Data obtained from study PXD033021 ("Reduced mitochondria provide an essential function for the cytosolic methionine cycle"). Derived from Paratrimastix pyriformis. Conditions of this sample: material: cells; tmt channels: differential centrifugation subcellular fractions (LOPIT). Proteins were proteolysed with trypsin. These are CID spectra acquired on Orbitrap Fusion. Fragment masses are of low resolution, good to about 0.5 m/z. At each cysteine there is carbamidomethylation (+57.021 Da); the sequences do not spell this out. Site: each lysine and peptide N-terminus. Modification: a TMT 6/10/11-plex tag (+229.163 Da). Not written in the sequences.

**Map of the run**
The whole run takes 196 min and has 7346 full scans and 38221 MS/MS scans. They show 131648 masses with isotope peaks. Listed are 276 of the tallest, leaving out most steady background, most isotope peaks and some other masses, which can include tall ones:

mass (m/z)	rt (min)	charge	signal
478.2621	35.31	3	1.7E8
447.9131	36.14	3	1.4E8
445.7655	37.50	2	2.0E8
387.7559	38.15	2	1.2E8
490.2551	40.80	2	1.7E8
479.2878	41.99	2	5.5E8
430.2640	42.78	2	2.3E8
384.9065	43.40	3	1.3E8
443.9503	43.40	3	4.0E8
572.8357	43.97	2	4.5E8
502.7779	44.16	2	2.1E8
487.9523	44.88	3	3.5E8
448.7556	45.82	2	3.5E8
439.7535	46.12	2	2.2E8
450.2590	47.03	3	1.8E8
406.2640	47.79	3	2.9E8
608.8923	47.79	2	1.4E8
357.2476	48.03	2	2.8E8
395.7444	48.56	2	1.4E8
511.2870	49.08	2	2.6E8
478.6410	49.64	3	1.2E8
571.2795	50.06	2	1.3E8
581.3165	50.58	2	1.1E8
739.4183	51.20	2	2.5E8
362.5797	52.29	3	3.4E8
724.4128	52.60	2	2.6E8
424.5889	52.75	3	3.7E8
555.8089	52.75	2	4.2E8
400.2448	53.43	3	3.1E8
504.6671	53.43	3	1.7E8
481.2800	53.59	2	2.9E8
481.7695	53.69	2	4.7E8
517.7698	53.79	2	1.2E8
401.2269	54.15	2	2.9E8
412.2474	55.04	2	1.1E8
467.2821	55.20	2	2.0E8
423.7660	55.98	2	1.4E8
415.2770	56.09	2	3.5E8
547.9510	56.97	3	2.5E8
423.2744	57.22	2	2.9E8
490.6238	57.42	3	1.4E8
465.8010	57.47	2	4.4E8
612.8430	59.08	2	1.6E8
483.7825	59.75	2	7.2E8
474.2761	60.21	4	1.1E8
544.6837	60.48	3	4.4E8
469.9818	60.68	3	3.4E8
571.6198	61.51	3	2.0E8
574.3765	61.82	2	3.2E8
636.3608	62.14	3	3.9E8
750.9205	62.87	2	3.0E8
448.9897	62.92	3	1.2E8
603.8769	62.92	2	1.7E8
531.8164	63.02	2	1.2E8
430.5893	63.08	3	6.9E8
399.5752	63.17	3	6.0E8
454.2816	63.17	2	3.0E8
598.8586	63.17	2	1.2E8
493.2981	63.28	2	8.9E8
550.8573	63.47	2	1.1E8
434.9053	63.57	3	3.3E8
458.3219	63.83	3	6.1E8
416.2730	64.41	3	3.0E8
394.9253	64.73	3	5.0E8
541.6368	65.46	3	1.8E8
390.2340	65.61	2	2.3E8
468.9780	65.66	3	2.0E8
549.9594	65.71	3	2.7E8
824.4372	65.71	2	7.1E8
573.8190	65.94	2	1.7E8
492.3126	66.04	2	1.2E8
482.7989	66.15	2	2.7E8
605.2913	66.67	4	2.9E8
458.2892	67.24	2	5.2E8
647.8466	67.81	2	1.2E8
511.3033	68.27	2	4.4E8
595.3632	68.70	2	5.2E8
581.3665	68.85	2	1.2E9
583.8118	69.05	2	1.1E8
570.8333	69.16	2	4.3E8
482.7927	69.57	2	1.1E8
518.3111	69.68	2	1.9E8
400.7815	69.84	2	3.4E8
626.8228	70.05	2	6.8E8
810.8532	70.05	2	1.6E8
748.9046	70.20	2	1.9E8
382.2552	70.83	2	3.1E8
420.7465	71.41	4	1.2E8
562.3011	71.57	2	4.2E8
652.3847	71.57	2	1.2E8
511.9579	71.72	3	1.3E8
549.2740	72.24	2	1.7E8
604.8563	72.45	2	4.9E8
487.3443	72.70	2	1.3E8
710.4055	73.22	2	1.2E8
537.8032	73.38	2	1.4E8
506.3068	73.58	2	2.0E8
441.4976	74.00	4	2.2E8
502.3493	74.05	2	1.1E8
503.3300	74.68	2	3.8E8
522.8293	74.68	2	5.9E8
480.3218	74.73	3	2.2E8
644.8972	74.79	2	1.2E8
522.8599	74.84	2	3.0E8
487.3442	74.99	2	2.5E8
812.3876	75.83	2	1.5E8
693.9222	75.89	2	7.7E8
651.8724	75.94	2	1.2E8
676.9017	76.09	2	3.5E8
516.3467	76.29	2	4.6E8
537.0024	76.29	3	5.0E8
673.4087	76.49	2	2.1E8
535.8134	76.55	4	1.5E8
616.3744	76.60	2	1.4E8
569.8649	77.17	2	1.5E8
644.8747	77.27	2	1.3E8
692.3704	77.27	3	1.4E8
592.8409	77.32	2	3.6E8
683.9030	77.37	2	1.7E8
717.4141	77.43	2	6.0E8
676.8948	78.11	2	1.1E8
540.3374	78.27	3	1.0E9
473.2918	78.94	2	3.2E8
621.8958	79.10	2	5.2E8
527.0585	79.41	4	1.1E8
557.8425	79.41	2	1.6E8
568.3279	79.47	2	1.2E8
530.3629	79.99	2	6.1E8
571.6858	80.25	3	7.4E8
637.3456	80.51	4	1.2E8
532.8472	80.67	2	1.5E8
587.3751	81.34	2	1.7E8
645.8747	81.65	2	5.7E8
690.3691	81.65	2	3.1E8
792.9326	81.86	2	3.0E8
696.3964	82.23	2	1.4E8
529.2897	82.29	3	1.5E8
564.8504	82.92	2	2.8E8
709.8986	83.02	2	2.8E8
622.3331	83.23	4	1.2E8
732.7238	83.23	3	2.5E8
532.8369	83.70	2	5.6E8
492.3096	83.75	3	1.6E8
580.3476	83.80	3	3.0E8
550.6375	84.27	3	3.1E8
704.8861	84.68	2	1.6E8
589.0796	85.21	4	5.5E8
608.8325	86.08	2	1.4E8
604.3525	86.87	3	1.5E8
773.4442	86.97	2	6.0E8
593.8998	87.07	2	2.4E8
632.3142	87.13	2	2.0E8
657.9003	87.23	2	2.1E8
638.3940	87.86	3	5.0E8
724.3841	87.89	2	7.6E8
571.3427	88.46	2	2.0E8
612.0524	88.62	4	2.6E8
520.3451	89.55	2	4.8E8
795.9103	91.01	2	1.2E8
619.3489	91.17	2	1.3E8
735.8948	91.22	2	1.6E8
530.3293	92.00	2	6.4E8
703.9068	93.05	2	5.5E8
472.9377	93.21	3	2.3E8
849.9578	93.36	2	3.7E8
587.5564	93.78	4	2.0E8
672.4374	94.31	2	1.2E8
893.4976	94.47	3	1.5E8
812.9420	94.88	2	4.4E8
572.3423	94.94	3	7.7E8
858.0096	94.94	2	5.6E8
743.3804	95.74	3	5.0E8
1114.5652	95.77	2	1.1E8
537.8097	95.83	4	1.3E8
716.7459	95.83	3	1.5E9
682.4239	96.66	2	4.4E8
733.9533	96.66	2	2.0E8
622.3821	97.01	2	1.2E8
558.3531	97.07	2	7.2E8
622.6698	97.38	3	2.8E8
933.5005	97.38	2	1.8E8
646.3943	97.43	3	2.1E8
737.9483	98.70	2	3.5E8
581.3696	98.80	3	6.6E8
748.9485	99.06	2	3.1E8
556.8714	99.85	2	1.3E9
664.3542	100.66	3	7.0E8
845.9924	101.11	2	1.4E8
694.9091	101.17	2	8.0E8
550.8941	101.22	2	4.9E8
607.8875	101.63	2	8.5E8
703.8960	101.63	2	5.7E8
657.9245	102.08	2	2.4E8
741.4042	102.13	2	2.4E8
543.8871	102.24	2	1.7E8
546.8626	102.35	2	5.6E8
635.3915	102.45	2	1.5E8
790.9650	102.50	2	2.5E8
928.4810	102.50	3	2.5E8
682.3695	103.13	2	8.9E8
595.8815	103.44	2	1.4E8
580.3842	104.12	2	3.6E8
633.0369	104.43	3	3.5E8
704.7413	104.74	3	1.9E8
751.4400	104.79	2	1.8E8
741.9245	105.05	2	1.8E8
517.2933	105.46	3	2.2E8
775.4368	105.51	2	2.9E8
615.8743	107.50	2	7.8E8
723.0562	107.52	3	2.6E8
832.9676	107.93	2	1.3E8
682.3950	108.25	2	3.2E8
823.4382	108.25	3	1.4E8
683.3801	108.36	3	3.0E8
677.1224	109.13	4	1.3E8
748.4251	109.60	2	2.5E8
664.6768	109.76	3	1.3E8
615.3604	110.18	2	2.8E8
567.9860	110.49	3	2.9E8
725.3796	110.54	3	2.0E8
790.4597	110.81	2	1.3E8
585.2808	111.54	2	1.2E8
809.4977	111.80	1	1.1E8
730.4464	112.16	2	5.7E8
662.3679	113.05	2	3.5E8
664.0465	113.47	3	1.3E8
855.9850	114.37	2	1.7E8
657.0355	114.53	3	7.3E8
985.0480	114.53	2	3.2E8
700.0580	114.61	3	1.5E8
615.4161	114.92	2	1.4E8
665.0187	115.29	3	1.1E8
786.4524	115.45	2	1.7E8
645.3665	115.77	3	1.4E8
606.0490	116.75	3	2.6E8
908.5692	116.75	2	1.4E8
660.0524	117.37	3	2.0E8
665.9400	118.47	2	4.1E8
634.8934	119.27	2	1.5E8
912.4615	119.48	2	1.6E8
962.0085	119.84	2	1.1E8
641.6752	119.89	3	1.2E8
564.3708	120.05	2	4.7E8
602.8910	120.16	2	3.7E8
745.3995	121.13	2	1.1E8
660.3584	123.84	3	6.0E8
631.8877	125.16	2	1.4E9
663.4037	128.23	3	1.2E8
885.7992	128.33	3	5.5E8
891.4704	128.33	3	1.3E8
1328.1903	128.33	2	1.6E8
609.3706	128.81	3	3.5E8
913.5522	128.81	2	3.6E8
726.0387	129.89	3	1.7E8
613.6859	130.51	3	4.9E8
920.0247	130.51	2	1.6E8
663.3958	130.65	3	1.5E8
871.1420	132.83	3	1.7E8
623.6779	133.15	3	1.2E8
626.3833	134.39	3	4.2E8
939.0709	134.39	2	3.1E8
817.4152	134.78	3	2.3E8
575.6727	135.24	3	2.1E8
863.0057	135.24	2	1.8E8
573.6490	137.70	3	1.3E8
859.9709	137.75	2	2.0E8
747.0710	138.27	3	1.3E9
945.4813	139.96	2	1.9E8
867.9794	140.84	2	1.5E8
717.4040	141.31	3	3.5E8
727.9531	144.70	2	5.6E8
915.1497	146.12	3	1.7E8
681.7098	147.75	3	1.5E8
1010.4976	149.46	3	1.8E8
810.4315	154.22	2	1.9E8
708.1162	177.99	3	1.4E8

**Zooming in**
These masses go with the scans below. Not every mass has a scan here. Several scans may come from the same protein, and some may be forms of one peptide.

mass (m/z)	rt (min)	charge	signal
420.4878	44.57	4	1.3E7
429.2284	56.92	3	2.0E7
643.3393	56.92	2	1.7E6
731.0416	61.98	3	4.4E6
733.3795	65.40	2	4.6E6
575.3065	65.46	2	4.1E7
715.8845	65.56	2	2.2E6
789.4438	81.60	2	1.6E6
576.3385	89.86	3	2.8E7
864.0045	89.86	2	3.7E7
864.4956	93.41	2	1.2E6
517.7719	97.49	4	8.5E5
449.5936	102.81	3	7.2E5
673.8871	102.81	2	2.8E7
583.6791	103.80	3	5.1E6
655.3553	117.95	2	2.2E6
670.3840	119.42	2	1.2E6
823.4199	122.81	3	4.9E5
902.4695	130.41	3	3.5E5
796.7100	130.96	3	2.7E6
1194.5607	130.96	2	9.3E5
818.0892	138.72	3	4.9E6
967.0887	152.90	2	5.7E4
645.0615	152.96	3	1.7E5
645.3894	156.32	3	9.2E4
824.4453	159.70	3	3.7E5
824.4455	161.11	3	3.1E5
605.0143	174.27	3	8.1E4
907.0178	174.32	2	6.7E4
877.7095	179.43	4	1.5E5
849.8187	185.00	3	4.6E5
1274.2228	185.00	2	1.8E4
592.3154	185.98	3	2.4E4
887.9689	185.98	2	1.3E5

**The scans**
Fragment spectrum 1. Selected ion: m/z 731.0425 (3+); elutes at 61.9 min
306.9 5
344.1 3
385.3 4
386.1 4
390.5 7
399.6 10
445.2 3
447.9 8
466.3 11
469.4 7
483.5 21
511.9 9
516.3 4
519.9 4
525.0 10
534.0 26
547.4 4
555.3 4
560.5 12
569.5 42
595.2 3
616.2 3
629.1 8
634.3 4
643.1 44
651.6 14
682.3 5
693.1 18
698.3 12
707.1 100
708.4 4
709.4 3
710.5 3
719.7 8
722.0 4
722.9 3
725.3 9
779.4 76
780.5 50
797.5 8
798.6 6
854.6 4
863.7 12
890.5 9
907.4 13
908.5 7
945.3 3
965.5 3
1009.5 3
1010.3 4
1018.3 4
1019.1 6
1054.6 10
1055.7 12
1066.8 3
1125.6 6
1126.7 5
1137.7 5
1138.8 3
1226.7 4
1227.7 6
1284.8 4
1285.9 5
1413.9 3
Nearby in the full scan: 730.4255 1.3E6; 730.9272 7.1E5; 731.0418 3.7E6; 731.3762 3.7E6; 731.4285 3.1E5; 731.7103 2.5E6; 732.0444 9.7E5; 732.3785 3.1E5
Peak annotations:
mz,ion
399.6,b5++
447.9,b6++
466.3,y3+
483.5,b7++ or b2+
525.0,b8-H2O++
534.0,b8++
560.5,b9-H2O++
569.5,b9++
595.2,y4+
643.1,b10++
682.3,y5+
707.1,b11++
725.3,precursor-H2O+++
779.4,y6+
780.5,y6+ M+1
797.5,b5+
863.7,b14++
890.5,y7-NH3+
907.4,y7+
908.5,y7+ M+1
965.5,b7+
1054.6,y8+
1066.8,b8+
1125.6,y9+
1126.7,y9+ M+1
1137.7,b9+
1138.8,b9+ M+1
1226.7,y10+
1284.8,b10+
Sequence: RPEGQPATAFQPSEYQR
Confidence: near certain, 99%
Other possibilities: -
Protein: E3 ubiquitin-protein ligase HERC2 (PAPYR_6903, A0ABQ8UH86)

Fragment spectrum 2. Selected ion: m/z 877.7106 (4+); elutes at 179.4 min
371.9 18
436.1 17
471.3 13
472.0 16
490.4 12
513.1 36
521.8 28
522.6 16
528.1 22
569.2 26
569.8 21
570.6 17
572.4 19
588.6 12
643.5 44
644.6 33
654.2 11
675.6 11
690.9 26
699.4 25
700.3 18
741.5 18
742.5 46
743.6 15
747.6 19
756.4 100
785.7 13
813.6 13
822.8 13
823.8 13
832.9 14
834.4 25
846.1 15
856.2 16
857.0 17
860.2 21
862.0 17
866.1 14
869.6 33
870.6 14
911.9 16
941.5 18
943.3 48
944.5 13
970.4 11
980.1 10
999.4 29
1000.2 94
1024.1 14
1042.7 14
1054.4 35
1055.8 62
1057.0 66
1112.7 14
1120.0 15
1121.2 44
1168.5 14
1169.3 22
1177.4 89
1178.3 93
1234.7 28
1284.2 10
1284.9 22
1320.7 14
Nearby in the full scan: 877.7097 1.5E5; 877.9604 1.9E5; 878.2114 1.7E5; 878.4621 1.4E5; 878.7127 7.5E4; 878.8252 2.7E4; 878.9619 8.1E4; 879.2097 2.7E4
Peak annotations:
mz,ion
471.3,b3+
490.4,y3+
528.1,y9++
572.4,b4+
643.5,b5+
742.5,b6+
743.6,b6+ M+1
869.6,y16++
941.5,b8+
943.3,y17++
999.4,y18++
1042.7,b9+
1054.4,y9+
1055.8,y19++
1120.0,y20++
1177.4,y21++
1284.2,y23++
Sequence: ALGTAVQATLNQLLM(ox)ADIEAALPGSHADEWR
Confidence: near certain, 99%
Other possibilities: -
Protein: E3 ubiquitin-protein ligase HERC2 (PAPYR_6903, A0ABQ8UH86)

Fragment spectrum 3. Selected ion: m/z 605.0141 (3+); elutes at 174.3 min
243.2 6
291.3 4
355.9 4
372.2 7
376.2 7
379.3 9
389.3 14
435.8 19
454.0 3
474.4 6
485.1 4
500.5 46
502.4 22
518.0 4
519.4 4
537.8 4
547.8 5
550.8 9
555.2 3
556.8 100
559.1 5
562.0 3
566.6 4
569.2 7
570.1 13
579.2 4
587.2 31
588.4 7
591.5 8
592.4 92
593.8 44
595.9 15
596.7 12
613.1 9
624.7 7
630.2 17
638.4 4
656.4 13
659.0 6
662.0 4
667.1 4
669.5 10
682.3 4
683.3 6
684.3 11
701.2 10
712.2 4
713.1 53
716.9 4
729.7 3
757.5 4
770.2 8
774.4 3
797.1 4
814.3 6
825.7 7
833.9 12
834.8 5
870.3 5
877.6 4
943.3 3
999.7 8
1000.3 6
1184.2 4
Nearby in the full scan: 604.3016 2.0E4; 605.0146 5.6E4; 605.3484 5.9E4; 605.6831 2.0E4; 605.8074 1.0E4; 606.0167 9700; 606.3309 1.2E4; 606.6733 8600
Peak annotations:
mz,ion
372.2,y3-NH3+
379.3,b5++
389.3,y3+
435.8,b6++
500.5,b7++
502.4,y4+
556.8,b8++
592.4,b9++
630.2,y5+
656.4,b10++
713.1,b11++
757.5,b5+
770.2,b12++
833.9,b13++
999.7,b7+
Sequence: SLVEVLELAQLNQQ
Confidence: very likely, 90%
Other possibilities: -
Protein: E3 ubiquitin-protein ligase HERC2 (PAPYR_6903, A0ABQ8UH86)

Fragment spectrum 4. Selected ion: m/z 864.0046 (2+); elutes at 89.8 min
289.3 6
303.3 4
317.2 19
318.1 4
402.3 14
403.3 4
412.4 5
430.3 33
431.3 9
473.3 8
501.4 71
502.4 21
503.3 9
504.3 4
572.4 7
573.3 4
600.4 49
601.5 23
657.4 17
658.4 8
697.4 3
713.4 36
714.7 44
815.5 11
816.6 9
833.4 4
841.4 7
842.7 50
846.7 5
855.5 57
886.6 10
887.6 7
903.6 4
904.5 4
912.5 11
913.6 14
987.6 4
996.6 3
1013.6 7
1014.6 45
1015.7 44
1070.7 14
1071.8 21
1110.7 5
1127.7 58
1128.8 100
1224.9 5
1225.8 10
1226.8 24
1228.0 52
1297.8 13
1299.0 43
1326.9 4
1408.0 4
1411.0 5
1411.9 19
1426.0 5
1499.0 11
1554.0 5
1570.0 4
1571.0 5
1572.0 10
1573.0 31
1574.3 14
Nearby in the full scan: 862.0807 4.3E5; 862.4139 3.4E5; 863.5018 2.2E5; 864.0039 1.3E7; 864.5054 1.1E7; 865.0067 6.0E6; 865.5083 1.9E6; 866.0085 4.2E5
Peak annotations:
mz,ion
289.3,a1+
303.3,y3+
317.2,b1+
402.3,y4+ or a2+
412.4,b2-H2O+
430.3,b2+
431.3,b2+ M+1
473.3,a3+
501.4,b3+
502.4,b3+ M+1
503.3,y5+
504.3,y5+ M+1
572.4,a4+
600.4,b4+
601.5,b4+ M+1
657.4,b5+
658.4,b5+ M+1
713.4,y7+
714.7,b6+
815.5,b7+
855.5,precursor-H2O++
886.6,b8+
887.6,b8+ M+1
912.5,y9+
1013.6,y10+
1014.6,b9+
1070.7,y11+
1110.7,y12-NH3+
1127.7,y12+
1224.9,b11+
1226.8,y13+
1297.8,y14+
1408.0,b13-NH3+
1411.0,y15+
Sequence: SLAVGGTAQPITVGAR
Confidence: near certain, 99%
Other possibilities: -
Protein: E3 ubiquitin-protein ligase HERC2 (PAPYR_6903, A0ABQ8UH86)

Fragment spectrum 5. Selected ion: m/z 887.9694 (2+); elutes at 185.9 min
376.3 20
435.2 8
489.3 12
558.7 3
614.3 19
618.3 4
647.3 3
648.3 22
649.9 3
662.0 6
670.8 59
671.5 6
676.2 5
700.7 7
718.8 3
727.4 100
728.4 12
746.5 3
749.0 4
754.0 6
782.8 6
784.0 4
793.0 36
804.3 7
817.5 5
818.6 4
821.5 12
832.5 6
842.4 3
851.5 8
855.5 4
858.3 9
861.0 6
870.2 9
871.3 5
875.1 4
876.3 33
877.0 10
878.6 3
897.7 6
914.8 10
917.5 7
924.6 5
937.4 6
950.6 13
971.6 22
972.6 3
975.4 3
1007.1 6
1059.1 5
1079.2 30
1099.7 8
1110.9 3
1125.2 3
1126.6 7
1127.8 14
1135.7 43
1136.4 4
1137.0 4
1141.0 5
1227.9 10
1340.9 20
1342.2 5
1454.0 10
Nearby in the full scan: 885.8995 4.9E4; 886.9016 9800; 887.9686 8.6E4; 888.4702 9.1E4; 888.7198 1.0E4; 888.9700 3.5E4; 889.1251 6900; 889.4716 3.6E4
Peak annotations:
mz,ion
435.2,y4+
489.3,a3+
648.3,b4+
676.2,y6+
727.4,b5-H2O+
728.4,b5-H2O+ M+1
858.3,b6+
917.5,y8+
971.6,b7+
972.6,b7+ M+1
1099.7,b8+
1127.8,y10+
1227.9,b9+
1340.9,b10+
1454.0,b11+
Sequence: TEGMPLLQQILMGD
Confidence: near certain, 99%
Other possibilities: -
Protein: E3 ubiquitin-protein ligase HERC2 (PAPYR_6903, A0ABQ8UH86)

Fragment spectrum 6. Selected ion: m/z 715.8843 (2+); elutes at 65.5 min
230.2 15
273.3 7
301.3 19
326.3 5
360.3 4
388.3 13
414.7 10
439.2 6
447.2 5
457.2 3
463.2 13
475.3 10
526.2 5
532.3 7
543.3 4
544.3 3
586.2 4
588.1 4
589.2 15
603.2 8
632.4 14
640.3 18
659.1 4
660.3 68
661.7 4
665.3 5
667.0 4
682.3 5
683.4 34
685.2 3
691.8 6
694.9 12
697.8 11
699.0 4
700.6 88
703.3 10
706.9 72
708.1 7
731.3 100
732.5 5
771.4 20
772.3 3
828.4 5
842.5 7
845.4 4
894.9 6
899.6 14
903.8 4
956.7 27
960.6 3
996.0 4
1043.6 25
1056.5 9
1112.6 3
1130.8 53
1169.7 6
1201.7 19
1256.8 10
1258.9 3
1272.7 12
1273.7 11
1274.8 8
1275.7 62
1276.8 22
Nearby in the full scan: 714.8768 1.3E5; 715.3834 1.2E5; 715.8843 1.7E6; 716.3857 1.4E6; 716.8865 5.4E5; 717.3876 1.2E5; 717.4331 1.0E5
Peak annotations:
mz,ion
273.3,a1+
301.3,b1+
360.3,a2+
388.3,b2+
447.2,a3+
457.2,b3-H2O+
475.3,b3+
532.3,b4+
589.2,b5+
603.2,y5+
632.4,a6+
660.3,b6+
682.3,y6-H2O+
683.4,y6-NH3+
700.6,y6+
706.9,precursor-H2O++
731.3,b7+
732.5,b7+ M+1
771.4,y7+
772.3,y7+ M+1
828.4,b8+
842.5,y8+
899.6,y9+
956.7,y10+
1043.6,y11+
1056.5,b10+
1112.6,y12-H2O+
1130.8,y12+
1169.7,b11+
1256.8,b12+
Sequence: ASSGGAAPPMLSR
Confidence: near certain, 99%
Other possibilities: -
Protein: E3 ubiquitin-protein ligase HERC2 (PAPYR_6903, A0ABQ8UH86)

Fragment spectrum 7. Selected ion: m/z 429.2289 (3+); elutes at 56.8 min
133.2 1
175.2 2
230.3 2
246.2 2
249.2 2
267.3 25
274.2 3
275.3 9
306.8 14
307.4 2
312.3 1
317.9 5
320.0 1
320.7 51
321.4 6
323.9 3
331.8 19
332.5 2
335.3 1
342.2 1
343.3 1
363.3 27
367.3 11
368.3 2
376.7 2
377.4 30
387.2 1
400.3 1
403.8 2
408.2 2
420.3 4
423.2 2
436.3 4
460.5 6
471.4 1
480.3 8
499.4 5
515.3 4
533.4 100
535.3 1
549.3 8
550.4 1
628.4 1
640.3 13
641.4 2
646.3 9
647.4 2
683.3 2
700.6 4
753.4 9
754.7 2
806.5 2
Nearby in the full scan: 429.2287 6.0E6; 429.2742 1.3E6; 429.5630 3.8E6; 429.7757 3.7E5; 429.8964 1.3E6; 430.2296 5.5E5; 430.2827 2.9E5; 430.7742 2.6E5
Peak annotations:
mz,ion
267.3,y4++
320.7,b3++
323.9,y5++
367.3,b1+
368.3,b1+ M+1
377.4,b4++
403.8,y6++
436.3,y3+
460.5,y7++
480.3,b2+
515.3,y4-H2O+
533.4,y4+
640.3,b3+
641.4,b3+ M+1
646.3,y5+
647.4,y5+ M+1
753.4,b4+
806.5,y6+
Sequence: HICIPTCR
Confidence: near certain, 99%
Other possibilities: -
Protein: E3 ubiquitin-protein ligase HERC2 (PAPYR_6903, A0ABQ8UH86)

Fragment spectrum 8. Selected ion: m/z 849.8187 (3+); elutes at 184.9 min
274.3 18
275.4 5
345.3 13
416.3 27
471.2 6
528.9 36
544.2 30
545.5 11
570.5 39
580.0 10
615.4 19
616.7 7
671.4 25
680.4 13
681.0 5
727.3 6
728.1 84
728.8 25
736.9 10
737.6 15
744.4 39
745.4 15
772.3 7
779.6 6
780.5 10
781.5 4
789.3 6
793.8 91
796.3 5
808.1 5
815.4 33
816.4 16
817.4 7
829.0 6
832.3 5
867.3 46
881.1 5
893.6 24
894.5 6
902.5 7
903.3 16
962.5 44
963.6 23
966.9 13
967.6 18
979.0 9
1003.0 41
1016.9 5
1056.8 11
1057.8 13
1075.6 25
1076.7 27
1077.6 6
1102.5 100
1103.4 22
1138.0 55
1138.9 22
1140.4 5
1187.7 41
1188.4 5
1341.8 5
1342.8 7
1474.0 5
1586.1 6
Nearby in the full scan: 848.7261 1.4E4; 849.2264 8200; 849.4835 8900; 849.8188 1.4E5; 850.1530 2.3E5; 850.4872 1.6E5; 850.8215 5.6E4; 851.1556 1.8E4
Peak annotations:
mz,ion
274.3,y2+
345.3,y3+
416.3,y4+
471.2,b3+
528.9,b8++
544.2,y5+
570.5,b4+
615.4,y6+
671.4,b11-H2O++
680.4,b11++
727.3,y7-NH3+
728.1,b12-H2O++
736.9,b12++
744.4,y7+
745.4,y7+ M+1
780.5,b6+
781.5,b6+ M+1
793.8,b13++
815.4,y8+
816.4,y8+ M+1
867.3,b14++
893.6,b7+
894.5,b7+ M+1
902.5,b15++
962.5,y9+
963.6,y9+ M+1
966.9,b16++
1003.0,b17++
1056.8,b8+
1057.8,b18-H2O++
1075.6,y10+
1102.5,b19++
1138.0,b20++
1341.8,b11-H2O+
1586.1,b13+
Sequence: AGLVPLLYTDSILFAEAQAAVR
Confidence: near certain, 99%
Other possibilities: -
Protein: E3 ubiquitin-protein ligase HERC2 (PAPYR_6903, A0ABQ8UH86)

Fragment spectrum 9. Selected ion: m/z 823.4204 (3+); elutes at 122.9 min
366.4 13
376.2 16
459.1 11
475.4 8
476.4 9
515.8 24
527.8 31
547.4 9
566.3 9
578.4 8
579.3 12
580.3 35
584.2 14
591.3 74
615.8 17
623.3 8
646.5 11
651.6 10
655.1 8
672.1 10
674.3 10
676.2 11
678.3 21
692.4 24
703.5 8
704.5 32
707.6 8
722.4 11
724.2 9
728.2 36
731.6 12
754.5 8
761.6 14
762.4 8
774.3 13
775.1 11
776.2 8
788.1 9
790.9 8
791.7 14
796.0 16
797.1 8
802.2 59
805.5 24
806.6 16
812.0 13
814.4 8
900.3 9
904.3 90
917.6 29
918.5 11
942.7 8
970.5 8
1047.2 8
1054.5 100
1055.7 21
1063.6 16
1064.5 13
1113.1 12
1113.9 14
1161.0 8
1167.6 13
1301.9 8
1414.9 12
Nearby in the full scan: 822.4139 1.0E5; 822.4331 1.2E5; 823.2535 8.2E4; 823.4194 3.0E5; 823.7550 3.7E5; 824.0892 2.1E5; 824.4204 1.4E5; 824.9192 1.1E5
Peak annotations:
mz,ion
527.8,y9++
566.3,b3-H2O+
580.3,y16+++ or b8++
584.2,y10++ or b3+
651.6,b10++
655.1,y12++
676.2,y5+
704.5,y19+++
802.2,b5+
900.3,y7+
917.6,b6+
918.5,b6+ M+1
942.7,y17++
1047.2,y19-H2O++
1054.5,y9+ or b18++
1167.6,y10+
1301.9,b10+
1414.9,b11+
Sequence: QLLM(ox)ADIEAALPGSHADEWR
Confidence: near certain, 99%
Other possibilities: -
Protein: E3 ubiquitin-protein ligase HERC2 (PAPYR_6903, A0ABQ8UH86)

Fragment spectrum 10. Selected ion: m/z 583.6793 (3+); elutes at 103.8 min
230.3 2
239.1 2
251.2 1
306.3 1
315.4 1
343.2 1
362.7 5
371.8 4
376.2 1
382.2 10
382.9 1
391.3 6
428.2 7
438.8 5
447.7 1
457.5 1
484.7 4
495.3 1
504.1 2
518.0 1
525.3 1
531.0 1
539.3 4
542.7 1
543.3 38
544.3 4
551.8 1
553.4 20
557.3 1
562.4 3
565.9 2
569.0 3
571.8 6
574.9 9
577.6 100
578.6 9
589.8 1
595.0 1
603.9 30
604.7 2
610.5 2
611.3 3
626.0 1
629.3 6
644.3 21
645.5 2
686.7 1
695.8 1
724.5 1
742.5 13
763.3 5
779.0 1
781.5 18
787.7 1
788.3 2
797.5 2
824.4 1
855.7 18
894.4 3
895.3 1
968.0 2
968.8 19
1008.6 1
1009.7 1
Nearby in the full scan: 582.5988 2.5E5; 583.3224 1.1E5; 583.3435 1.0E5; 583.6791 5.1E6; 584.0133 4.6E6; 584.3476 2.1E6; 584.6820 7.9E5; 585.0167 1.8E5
Peak annotations:
mz,ion
382.2,y7-H2O++
391.3,y7++
438.8,y8-H2O++
484.7,b7++
543.3,y5+
544.3,y5+ M+1
553.4,b8++
577.6,precursor-H2O+++
603.9,b9++
629.3,b4+
644.3,y6+
742.5,b5+
763.3,y7-H2O+
781.5,y7+
788.3,b13++
855.7,b6+
894.4,y8+
895.3,y8+ M+1
968.8,b7+
Sequence: NLATILLHTPSPSR
Confidence: near certain, 99%
Other possibilities: -
Protein: E3 ubiquitin-protein ligase HERC2 (PAPYR_6903, A0ABQ8UH86)

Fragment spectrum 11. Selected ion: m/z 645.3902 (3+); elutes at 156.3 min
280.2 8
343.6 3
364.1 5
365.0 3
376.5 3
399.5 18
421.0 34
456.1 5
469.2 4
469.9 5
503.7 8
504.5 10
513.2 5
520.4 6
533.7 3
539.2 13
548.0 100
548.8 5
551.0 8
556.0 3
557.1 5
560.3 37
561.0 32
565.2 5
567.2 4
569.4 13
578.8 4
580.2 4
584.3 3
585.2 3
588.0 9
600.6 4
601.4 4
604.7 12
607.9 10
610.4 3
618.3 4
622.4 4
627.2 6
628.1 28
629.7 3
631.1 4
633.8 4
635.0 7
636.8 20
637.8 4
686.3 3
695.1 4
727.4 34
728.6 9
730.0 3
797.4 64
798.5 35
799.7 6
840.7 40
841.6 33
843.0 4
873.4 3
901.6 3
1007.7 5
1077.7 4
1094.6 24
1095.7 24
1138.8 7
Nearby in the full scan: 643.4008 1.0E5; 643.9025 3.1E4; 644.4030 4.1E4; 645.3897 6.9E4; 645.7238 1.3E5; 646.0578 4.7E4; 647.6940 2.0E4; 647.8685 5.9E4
Peak annotations:
mz,ion
399.5,y7++
421.0,b6++
548.0,y10++
560.3,b9-H2O++
569.4,b9++
604.7,y11++
727.4,b5+
797.4,y7+
798.5,y7+ M+1
840.7,b6+
1094.6,y10+
Sequence: ILTAVLPSLPIEN(deam)APR
Confidence: likely, 75%
Other possibilities: -
Protein: E3 ubiquitin-protein ligase HERC2 (PAPYR_6903, A0ABQ8UH86), if the peptide is right

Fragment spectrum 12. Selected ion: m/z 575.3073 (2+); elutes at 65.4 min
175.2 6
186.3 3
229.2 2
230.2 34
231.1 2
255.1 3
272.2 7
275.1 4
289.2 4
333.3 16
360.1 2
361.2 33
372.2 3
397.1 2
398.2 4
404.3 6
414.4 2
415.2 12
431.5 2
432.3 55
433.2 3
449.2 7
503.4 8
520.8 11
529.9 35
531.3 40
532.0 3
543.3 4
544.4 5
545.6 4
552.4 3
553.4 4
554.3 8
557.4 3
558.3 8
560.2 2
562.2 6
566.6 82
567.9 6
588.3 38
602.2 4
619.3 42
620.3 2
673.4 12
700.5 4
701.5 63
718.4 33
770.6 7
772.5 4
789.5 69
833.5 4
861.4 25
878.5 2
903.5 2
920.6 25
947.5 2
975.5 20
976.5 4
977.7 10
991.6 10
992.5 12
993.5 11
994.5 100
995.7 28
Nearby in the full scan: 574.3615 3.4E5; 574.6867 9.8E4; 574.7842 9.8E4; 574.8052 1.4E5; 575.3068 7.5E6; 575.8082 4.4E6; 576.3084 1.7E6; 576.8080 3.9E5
Peak annotations:
mz,ion
175.2,y1+
272.2,y2-NH3+
289.2,y2+
333.3,a1+
361.2,b1+
404.3,a2+
414.4,b2-H2O+
415.2,b2-NH3+
432.3,b2+
433.2,b2+ M+1
449.2,y3+
503.4,a3+
531.3,b3+
562.2,y4+
566.6,precursor-H2O++
588.3,b4+
602.2,y5-NH3+
619.3,y5+
620.3,y5+ M+1
673.4,a5+
701.5,b5+
718.4,y6+
772.5,y7-NH3+
789.5,y7+
833.5,a6+
861.4,b6+
947.5,a7+
975.5,b7+
976.5,b7+ M+1
Sequence: MAVGICNR
Confidence: near certain, 99%
Other possibilities: -
Protein: E3 ubiquitin-protein ligase HERC2 (PAPYR_6903, A0ABQ8UH86)

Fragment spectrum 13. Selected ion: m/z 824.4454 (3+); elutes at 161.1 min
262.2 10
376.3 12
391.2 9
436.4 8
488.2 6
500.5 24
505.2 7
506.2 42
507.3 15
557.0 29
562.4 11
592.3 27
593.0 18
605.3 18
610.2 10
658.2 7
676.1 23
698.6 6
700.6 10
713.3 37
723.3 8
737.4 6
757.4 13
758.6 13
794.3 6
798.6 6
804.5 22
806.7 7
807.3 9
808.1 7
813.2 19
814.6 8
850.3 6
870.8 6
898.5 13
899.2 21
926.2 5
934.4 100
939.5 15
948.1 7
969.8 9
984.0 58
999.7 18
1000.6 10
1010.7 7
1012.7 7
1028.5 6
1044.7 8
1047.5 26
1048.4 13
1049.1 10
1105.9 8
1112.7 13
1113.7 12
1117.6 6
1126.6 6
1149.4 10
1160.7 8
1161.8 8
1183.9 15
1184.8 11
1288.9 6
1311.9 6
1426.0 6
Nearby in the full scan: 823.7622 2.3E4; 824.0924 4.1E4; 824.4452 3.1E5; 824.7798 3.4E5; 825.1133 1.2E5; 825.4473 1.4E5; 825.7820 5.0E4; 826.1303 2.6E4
Relative to scan 3, this peptide measures about 658.29 Da heavier. Shared peaks include scan 3's b5+, b7+, b7++, b9++ and b11++. Moved by the same mass: that scan's y3+ to 1047.5 (y9+ here), y4+ to 1160.7 (y10+ here).
Peak annotations:
mz,ion
262.2,y2+
391.2,y3+
488.2,y4-H2O+
500.5,b7++
506.2,y4+
507.3,y4+ M+1
592.3,b9++
605.3,y5+
713.3,b11++
757.4,b5+
804.5,y7+
870.8,b6+
898.5,b14++ or y16-H2O++
934.4,b15++
984.0,b16++
999.7,b7+
1000.6,b7+ M+1
1012.7,y18-H2O++
1047.5,y9+
1048.4,y9+ M+1
1112.7,b8+
1149.4,b19++
1160.7,y10+
1183.9,b9+
1184.8,b9+ M+1
1311.9,b10+
Sequence: SLVEVLELAQLNQ(deam)QAVDESR
Confidence: toss-up, 55%
Other possibilities: SLVEVLELAQLN(deam)QQAVDESR - long shot, 35%
Same sequence; the site is what is uncertain.
Protein: E3 ubiquitin-protein ligase HERC2 (PAPYR_6903, A0ABQ8UH86)

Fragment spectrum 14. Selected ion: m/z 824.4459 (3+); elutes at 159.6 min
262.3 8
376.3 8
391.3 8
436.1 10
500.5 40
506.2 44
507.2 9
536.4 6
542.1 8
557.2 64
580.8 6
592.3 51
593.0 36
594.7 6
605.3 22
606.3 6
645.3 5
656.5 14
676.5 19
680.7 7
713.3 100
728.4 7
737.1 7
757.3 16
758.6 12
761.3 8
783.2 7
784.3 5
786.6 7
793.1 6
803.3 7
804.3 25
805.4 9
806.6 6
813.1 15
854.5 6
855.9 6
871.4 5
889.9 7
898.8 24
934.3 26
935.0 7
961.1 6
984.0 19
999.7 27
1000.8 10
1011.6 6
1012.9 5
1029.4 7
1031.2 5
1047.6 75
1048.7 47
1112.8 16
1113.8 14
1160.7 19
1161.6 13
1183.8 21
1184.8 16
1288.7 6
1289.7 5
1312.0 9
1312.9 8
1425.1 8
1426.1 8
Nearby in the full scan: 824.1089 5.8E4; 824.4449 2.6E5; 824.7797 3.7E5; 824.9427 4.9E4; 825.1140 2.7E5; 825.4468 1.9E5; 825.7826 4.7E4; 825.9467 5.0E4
Against scan 3, this peptide measures about 658.30 Da heavier. The peaks in common include that scan's b5+, b6++, b7+, b7++, b8++, b10++ and b11++. Moved by the same mass: scan 3's y3+ to 1047.6 (y9+ here), y4+ to 1160.7 (y10+ here), y5+ to 1288.7 (y11+ here).
Peak annotations:
mz,ion
262.3,y2+
391.3,y3+
436.1,b6++
500.5,b7++
506.2,y4+
507.2,y4+ M+1
557.2,b8++
580.8,y10++
605.3,y5+
606.3,y5+ M+1
645.3,y11++
656.5,b10++
676.5,y6+
680.7,y12++
713.3,b11++
737.1,y13++
757.3,b5+
761.3,b12-H2O++
804.3,y7+
805.4,y7+ M+1
898.8,b14++ or y16-H2O++
934.3,b15++
984.0,b16++
999.7,b7+
1000.8,b7+ M+1
1029.4,y9-H2O+
1047.6,y9+
1048.7,y9+ M+1
1112.8,b8+
1160.7,y10+
1161.6,y10+ M+1
1183.8,b9+
1184.8,b9+ M+1
1288.7,y11+
1289.7,y11+ M+1
1312.0,b10+
1312.9,b10+ M+1
1425.1,b11+
1426.1,b11+ M+1
Sequence: SLVEVLELAQLNQ(deam)QAVDESR
Confidence: toss-up, 50%
Other possibilities: SLVEVLELAQLN(deam)QQAVDESR - long shot, 35%; SLVEVLELAQLNQQ(deam)AVDESR - long shot, 10%
Same sequence; the site is what is uncertain.
Protein: E3 ubiquitin-protein ligase HERC2 (PAPYR_6903, A0ABQ8UH86)

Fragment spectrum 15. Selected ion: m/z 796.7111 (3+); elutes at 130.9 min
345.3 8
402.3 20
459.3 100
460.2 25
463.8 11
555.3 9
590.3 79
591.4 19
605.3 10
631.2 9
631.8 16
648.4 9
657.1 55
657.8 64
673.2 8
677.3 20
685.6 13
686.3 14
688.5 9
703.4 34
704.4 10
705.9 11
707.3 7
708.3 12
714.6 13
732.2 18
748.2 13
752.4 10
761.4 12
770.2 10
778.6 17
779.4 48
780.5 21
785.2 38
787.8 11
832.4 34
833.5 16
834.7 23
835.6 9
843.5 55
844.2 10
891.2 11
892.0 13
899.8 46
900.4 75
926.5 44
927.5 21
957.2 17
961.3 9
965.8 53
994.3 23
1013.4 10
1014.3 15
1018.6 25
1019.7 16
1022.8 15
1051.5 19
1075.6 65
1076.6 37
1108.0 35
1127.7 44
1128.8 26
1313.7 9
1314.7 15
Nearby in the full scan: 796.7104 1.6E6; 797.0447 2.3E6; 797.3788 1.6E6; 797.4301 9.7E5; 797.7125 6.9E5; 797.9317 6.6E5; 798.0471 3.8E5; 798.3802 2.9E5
Peak annotations:
mz,ion
345.3,y3+
402.3,y4+
459.3,y5+
460.2,y5+ M+1
590.3,y6+
591.4,y6+ M+1
686.3,b10++ or y7-NH3+
688.5,y13++
703.4,y7+
704.4,y7+ M+1
708.3,b4+
714.6,b11++
732.2,y14++
761.4,b5-H2O+
779.4,b5+
780.5,b5+ M+1
832.4,y8+
833.5,y8+ M+1
843.5,b13++
899.8,b14++
926.5,b6+
927.5,b6+ M+1
965.8,b15++
1013.4,b7+
1018.6,y10+
1019.7,y10+ M+1
1022.8,b17++
1051.5,b18++
1075.6,y11+
1076.6,y11+ M+1
1127.7,b8+
1128.8,b8+ M+1
1313.7,b9+
Sequence: YEDAAFSNWGGEEIMGGGIR
Confidence: near certain, 99%
Other possibilities: -
Protein: E3 ubiquitin-protein ligase HERC2 (PAPYR_6903, A0ABQ8UH86)

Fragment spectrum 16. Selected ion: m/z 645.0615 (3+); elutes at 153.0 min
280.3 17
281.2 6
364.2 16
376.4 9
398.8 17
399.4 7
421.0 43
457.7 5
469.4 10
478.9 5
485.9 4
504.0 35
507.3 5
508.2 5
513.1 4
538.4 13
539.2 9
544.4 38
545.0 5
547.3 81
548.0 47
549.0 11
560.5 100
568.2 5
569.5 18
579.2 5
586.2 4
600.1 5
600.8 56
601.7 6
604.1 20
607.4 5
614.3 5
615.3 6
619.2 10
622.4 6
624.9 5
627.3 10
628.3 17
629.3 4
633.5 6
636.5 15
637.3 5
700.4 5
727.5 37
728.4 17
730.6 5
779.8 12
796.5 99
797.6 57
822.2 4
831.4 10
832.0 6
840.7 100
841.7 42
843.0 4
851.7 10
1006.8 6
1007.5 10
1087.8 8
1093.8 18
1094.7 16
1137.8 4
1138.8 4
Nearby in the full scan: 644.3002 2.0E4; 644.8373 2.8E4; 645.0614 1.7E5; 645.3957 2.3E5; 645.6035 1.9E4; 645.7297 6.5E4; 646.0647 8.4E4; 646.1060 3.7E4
Peak annotations:
mz,ion
398.8,y7++
421.0,b6++
469.4,b7++
504.0,b8-H2O++
513.1,b8++
538.4,y10-H2O++
547.3,y10++
560.5,b9-H2O++
569.5,b9++
586.2,y5+
604.1,y11++
628.3,b4+
629.3,b4+ M+1
727.5,b5+
728.4,b5+ M+1
796.5,y7+
797.6,y7+ M+1
831.4,b14++
840.7,b6+
841.7,b6+ M+1
1093.8,y10+
1094.7,y10+ M+1
1137.8,b9+
Sequence: ILTAVLPSLPIENAPR
Confidence: very likely, 90%
Other possibilities: -
Protein: E3 ubiquitin-protein ligase HERC2 (PAPYR_6903, A0ABQ8UH86)

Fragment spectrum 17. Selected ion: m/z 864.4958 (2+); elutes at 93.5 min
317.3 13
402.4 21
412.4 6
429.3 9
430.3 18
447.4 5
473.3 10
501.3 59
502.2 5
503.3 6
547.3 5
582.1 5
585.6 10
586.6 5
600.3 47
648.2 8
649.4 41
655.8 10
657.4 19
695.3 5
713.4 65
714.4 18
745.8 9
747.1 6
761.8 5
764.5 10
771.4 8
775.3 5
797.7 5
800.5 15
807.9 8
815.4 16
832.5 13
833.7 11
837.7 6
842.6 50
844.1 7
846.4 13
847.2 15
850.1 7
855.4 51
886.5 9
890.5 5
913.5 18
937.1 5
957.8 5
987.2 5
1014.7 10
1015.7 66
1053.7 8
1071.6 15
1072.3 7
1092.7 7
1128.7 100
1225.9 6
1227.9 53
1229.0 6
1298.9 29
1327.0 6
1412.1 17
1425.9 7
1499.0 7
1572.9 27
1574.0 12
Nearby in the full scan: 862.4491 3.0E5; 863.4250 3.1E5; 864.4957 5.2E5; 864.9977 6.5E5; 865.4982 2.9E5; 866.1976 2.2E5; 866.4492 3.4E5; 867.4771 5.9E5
Against scan 4, the neutral mass is about 0.98 Da heavier. Recurring here: scan 4's b2+, b3+, b4+, b5+, b7+, b8+, y5+ and y7+.
Peak annotations:
mz,ion
317.3,b1+
402.4,y4+ or a2+
412.4,b2-H2O+
430.3,b2+
473.3,a3+
501.3,b3+
502.2,b3+ M+1
503.3,y5+
600.3,b4+
657.4,b5+
713.4,y7+
797.7,b7-H2O+
815.4,b7+
842.6,y8+
855.4,precursor-H2O++
886.5,b8+
913.5,y9+
1014.7,y10+
1015.7,b9+
1053.7,y11-H2O+
1071.6,y11+
1128.7,y12+
1225.9,b11+
1227.9,y13+
1229.0,y13+ M+1
1298.9,y14+
1327.0,b12+
1425.9,b13+
Sequence: SLAVGGTAQ(deam)PITVGAR
Confidence: near certain, 99%
Other possibilities: -
Protein: E3 ubiquitin-protein ligase HERC2 (PAPYR_6903, A0ABQ8UH86)

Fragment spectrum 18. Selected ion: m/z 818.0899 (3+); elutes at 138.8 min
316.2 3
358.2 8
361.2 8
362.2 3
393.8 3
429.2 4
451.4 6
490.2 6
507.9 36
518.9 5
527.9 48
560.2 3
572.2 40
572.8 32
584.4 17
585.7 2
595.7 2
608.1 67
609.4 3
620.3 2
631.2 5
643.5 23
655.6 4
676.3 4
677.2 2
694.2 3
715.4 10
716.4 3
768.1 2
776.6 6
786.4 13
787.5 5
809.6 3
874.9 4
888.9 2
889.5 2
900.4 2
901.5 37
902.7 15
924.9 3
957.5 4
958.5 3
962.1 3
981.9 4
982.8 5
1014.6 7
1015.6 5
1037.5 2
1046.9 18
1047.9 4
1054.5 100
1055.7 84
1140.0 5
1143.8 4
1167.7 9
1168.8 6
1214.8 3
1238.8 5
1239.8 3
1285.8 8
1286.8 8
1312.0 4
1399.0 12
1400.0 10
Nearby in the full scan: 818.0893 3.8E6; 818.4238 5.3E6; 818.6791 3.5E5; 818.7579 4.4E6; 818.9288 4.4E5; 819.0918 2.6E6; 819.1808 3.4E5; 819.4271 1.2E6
Relative to scan 9, the neutral mass is about 15.99 Da lighter. Shared peaks include that scan's y5+, y7+, y9++ and y10+. Shifted by that mass, divided by the ion's charge: that scan's b5+ to 786.4, b6+ to 901.5, b10+ to 1285.8, b10++ to 643.5.
Peak annotations:
mz,ion
358.2,b1+
361.2,y2+
362.2,y2+ M+1
490.2,y3+
507.9,b7++
527.9,y9++
584.4,b3+ or y10++
608.1,b9++
643.5,b10++
676.3,y5+
677.2,y5+ M+1
715.4,b4+
716.4,b4+ M+1
776.6,y14++
786.4,b5+
787.5,b5+ M+1
888.9,b15++
900.4,y7+
901.5,b6+
902.7,b6+ M+1
957.5,y8+
1014.6,b7+
1015.6,b7+ M+1
1046.9,b18++
1054.5,y9+
1055.7,y9+ M+1
1143.8,b8+
1167.7,y10+
1168.8,y10+ M+1
1214.8,b9+
1285.8,b10+
Sequence: QLLMADIEAALPGSHADEWR
Confidence: near certain, 99%
Other possibilities: -
Protein: E3 ubiquitin-protein ligase HERC2 (PAPYR_6903, A0ABQ8UH86)

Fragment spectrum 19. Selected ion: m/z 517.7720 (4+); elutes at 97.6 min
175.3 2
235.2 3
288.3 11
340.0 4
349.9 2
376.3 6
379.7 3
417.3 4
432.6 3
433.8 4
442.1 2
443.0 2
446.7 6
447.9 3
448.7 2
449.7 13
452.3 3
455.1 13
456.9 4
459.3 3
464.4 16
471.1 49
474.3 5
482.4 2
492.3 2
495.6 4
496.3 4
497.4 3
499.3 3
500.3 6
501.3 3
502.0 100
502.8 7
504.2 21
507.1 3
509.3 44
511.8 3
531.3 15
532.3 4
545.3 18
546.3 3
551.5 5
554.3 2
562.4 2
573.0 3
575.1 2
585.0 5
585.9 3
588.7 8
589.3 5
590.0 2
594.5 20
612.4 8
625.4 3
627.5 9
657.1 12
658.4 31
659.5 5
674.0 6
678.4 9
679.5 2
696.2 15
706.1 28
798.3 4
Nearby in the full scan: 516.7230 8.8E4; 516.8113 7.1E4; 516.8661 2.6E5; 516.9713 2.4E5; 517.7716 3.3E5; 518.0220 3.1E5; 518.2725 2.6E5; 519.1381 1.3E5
Peak annotations:
mz,ion
288.3,y2+
417.3,y3+
464.4,b10+++
471.1,y11+++
474.3,b2+
504.2,b7++
531.3,y4+
532.3,y4+ M+1
545.3,b3+
546.3,b3+ M+1
594.5,b13+++
627.5,b9++
657.1,y10++
658.4,b4+
659.5,b4+ M+1
678.4,y5+
679.5,y5+ M+1
696.2,b10++
706.1,y11++
Sequence: LMALPHDVM(ox)HFNELR
Confidence: near certain, 99%
Other possibilities: -
Protein: E3 ubiquitin-protein ligase HERC2 (PAPYR_6903, A0ABQ8UH86)

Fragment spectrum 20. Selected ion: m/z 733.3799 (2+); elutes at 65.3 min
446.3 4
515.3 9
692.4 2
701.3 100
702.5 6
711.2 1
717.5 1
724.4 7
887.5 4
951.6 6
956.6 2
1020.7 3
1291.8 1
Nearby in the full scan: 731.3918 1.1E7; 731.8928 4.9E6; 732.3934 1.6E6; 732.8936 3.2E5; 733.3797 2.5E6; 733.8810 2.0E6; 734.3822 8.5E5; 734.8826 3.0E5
Peak annotations:
mz,ion
446.3,b2+
515.3,y4+
701.3,y6+
724.4,precursor-H2O++
951.6,b7+
1020.7,y9+
1291.8,b10+
Sequence: TDAM(ox)TADQLVR
Confidence: very likely, 90%
Other possibilities: -
Protein: E3 ubiquitin-protein ligase HERC2 (PAPYR_6903, A0ABQ8UH86)

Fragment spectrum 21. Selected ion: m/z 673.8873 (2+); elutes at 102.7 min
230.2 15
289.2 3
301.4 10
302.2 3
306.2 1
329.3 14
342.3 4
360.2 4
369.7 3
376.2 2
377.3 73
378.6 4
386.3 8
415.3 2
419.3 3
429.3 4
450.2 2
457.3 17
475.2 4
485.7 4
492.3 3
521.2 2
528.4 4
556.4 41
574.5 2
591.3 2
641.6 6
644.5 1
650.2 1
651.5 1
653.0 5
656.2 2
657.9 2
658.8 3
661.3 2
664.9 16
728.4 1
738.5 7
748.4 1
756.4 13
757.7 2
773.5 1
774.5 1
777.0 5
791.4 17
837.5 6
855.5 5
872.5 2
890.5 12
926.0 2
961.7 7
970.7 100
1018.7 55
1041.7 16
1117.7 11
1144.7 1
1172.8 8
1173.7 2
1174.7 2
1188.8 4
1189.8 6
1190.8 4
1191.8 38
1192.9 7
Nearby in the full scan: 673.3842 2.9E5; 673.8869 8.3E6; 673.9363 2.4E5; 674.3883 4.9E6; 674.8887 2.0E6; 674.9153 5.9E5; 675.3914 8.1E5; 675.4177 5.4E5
Peak annotations:
mz,ion
289.2,y2-NH3+
301.4,a1+
306.2,y2+
329.3,b1+
360.2,y3-NH3+
377.3,y3+
386.3,b2+
429.3,a3+
457.3,b3+
475.2,y4-NH3+
492.3,y4+
528.4,a4+
556.4,b4+
574.5,y5-NH3+
591.3,y5+
641.6,a5+
664.9,precursor-H2O++
738.5,b6-H2O+
756.4,b6+
791.4,y7+
837.5,b7-H2O+
855.5,b7+
890.5,y8+
961.7,y9+
970.7,b8+
1018.7,y10+
1041.7,b9+
1172.8,b10+
1173.7,b10+ M+1
Sequence: VGAVLSVDAMR
Confidence: near certain, 99%
Other possibilities: -
Protein: E3 ubiquitin-protein ligase HERC2 (PAPYR_6903, A0ABQ8UH86)

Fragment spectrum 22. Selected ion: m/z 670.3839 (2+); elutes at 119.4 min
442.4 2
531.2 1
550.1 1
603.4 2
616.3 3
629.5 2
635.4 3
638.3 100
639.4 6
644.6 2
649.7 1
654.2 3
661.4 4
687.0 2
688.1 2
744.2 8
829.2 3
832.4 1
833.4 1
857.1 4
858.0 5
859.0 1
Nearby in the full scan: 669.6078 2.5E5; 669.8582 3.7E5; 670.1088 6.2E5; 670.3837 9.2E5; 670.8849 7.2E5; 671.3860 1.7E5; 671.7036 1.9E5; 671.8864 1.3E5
Peak annotations:
mz,ion
661.4,precursor-H2O++
Sequence: TSLIM(ox)NFLR
Confidence: very likely, 90%
Other possibilities: -
Protein: E3 ubiquitin-protein ligase HERC2 (PAPYR_6903, A0ABQ8UH86)

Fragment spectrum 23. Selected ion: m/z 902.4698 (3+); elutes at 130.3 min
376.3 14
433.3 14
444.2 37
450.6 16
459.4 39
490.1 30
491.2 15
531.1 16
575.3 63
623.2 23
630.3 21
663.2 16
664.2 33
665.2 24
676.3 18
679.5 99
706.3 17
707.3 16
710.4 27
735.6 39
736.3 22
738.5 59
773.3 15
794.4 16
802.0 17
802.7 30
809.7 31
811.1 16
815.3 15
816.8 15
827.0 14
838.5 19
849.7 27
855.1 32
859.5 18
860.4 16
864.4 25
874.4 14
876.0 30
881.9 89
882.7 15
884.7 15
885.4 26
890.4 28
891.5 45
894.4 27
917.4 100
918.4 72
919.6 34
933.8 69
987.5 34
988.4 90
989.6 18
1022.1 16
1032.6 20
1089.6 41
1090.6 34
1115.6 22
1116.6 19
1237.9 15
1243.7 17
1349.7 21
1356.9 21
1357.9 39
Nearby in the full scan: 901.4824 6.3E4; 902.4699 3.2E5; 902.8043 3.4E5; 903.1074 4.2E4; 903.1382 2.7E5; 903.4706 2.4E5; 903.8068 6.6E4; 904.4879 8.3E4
Peak annotations:
mz,ion
376.3,y1+
433.3,y2+
459.4,y7++
490.1,y3+
664.2,b4+
706.3,y5+
735.6,b11++
874.4,b6+
917.4,y7+
918.4,y7+ M+1
987.5,b7+
1032.6,y8+
1089.6,y9+
1090.6,y9+ M+1
1115.6,b8+
1116.6,b8+ M+1
1243.7,b9+
Sequence: TEGM(ox)PLLQQILM(ox)GDPNTDGGK
Confidence: near certain, 99%
Other possibilities: -
Protein: E3 ubiquitin-protein ligase HERC2 (PAPYR_6903, A0ABQ8UH86)

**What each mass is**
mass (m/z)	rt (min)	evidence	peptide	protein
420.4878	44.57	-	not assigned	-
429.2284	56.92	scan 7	HICIPTCR	E3 ubiquitin-protein ligase HERC2 (A0ABQ8UH86)
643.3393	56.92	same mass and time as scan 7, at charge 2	HICIPTCR	E3 ubiquitin-protein ligase HERC2 (A0ABQ8UH86)
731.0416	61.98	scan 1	RPEGQPATAFQPSEYQR	E3 ubiquitin-protein ligase HERC2 (A0ABQ8UH86)
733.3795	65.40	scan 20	TDAM(ox)TADQLVR	E3 ubiquitin-protein ligase HERC2 (A0ABQ8UH86)
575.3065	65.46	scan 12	MAVGICNR	E3 ubiquitin-protein ligase HERC2 (A0ABQ8UH86)
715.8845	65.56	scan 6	ASSGGAAPPMLSR	E3 ubiquitin-protein ligase HERC2 (A0ABQ8UH86)
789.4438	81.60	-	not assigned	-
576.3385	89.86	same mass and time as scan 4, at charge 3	SLAVGGTAQPITVGAR	E3 ubiquitin-protein ligase HERC2 (A0ABQ8UH86)
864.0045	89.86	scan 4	SLAVGGTAQPITVGAR	E3 ubiquitin-protein ligase HERC2 (A0ABQ8UH86)
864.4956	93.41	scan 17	SLAVGGTAQ(deam)PITVGAR	E3 ubiquitin-protein ligase HERC2 (A0ABQ8UH86)
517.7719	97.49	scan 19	LMALPHDVM(ox)HFNELR	E3 ubiquitin-protein ligase HERC2 (A0ABQ8UH86)
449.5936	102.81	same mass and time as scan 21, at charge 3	VGAVLSVDAMR	E3 ubiquitin-protein ligase HERC2 (A0ABQ8UH86)
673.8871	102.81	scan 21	VGAVLSVDAMR	E3 ubiquitin-protein ligase HERC2 (A0ABQ8UH86)
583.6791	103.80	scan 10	NLATILLHTPSPSR	E3 ubiquitin-protein ligase HERC2 (A0ABQ8UH86)
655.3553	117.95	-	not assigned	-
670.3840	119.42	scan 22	TSLIM(ox)NFLR	E3 ubiquitin-protein ligase HERC2 (A0ABQ8UH86)
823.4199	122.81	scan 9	QLLM(ox)ADIEAALPGSHADEWR	E3 ubiquitin-protein ligase HERC2 (A0ABQ8UH86)
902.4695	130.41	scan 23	TEGM(ox)PLLQQILM(ox)GDPNTDGGK	E3 ubiquitin-protein ligase HERC2 (A0ABQ8UH86)
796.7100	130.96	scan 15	YEDAAFSNWGGEEIMGGGIR	E3 ubiquitin-protein ligase HERC2 (A0ABQ8UH86)
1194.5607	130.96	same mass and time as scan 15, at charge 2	YEDAAFSNWGGEEIMGGGIR	E3 ubiquitin-protein ligase HERC2 (A0ABQ8UH86)
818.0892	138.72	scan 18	QLLMADIEAALPGSHADEWR	E3 ubiquitin-protein ligase HERC2 (A0ABQ8UH86)
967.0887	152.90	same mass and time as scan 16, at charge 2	ILTAVLPSLPIENAPR	E3 ubiquitin-protein ligase HERC2 (A0ABQ8UH86)
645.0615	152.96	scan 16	ILTAVLPSLPIENAPR	E3 ubiquitin-protein ligase HERC2 (A0ABQ8UH86)
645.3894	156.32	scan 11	ILTAVLPSLPIEN(deam)APR (uncertain)	E3 ubiquitin-protein ligase HERC2 (A0ABQ8UH86), if the peptide is right
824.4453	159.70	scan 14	SLVEVLELAQLNQ(deam)QAVDESR (site uncertain)	E3 ubiquitin-protein ligase HERC2 (A0ABQ8UH86)
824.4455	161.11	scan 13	SLVEVLELAQLNQ(deam)QAVDESR (site uncertain)	E3 ubiquitin-protein ligase HERC2 (A0ABQ8UH86)
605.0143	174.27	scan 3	SLVEVLELAQLNQQ	E3 ubiquitin-protein ligase HERC2 (A0ABQ8UH86)
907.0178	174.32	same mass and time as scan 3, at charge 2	SLVEVLELAQLNQQ	E3 ubiquitin-protein ligase HERC2 (A0ABQ8UH86)
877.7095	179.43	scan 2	ALGTAVQATLNQLLM(ox)ADIEAALPGSHADEWR	E3 ubiquitin-protein ligase HERC2 (A0ABQ8UH86)
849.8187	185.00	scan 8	AGLVPLLYTDSILFAEAQAAVR	E3 ubiquitin-protein ligase HERC2 (A0ABQ8UH86)
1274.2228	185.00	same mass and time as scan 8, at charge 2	AGLVPLLYTDSILFAEAQAAVR	E3 ubiquitin-protein ligase HERC2 (A0ABQ8UH86)
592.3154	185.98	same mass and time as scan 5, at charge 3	TEGMPLLQQILMGD	E3 ubiquitin-protein ligase HERC2 (A0ABQ8UH86)
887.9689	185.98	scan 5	TEGMPLLQQILMGD	E3 ubiquitin-protein ligase HERC2 (A0ABQ8UH86)

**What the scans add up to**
- Scans 1, 2, 3, 4, 5, 6, 7, 8, 9, 10, 12, 13, 14, 15, 16, 17, 18, 19, 20, 21, 22 and 23: 19 peptides of E3 ubiquitin-protein ligase HERC2 (PAPYR_6903, A0ABQ8UH86). These scans cover residues 886-906, 924-956, 1004-1014, 1018-1031, 1051-1063, 1110-1118, 1252-1266, 1286-1302, 1458-1473, 1579-1609, 1677-1692, 1757-1776, 1969-1996 and 1999-2006 of its 4214 residues. Scan 11 may belong here too.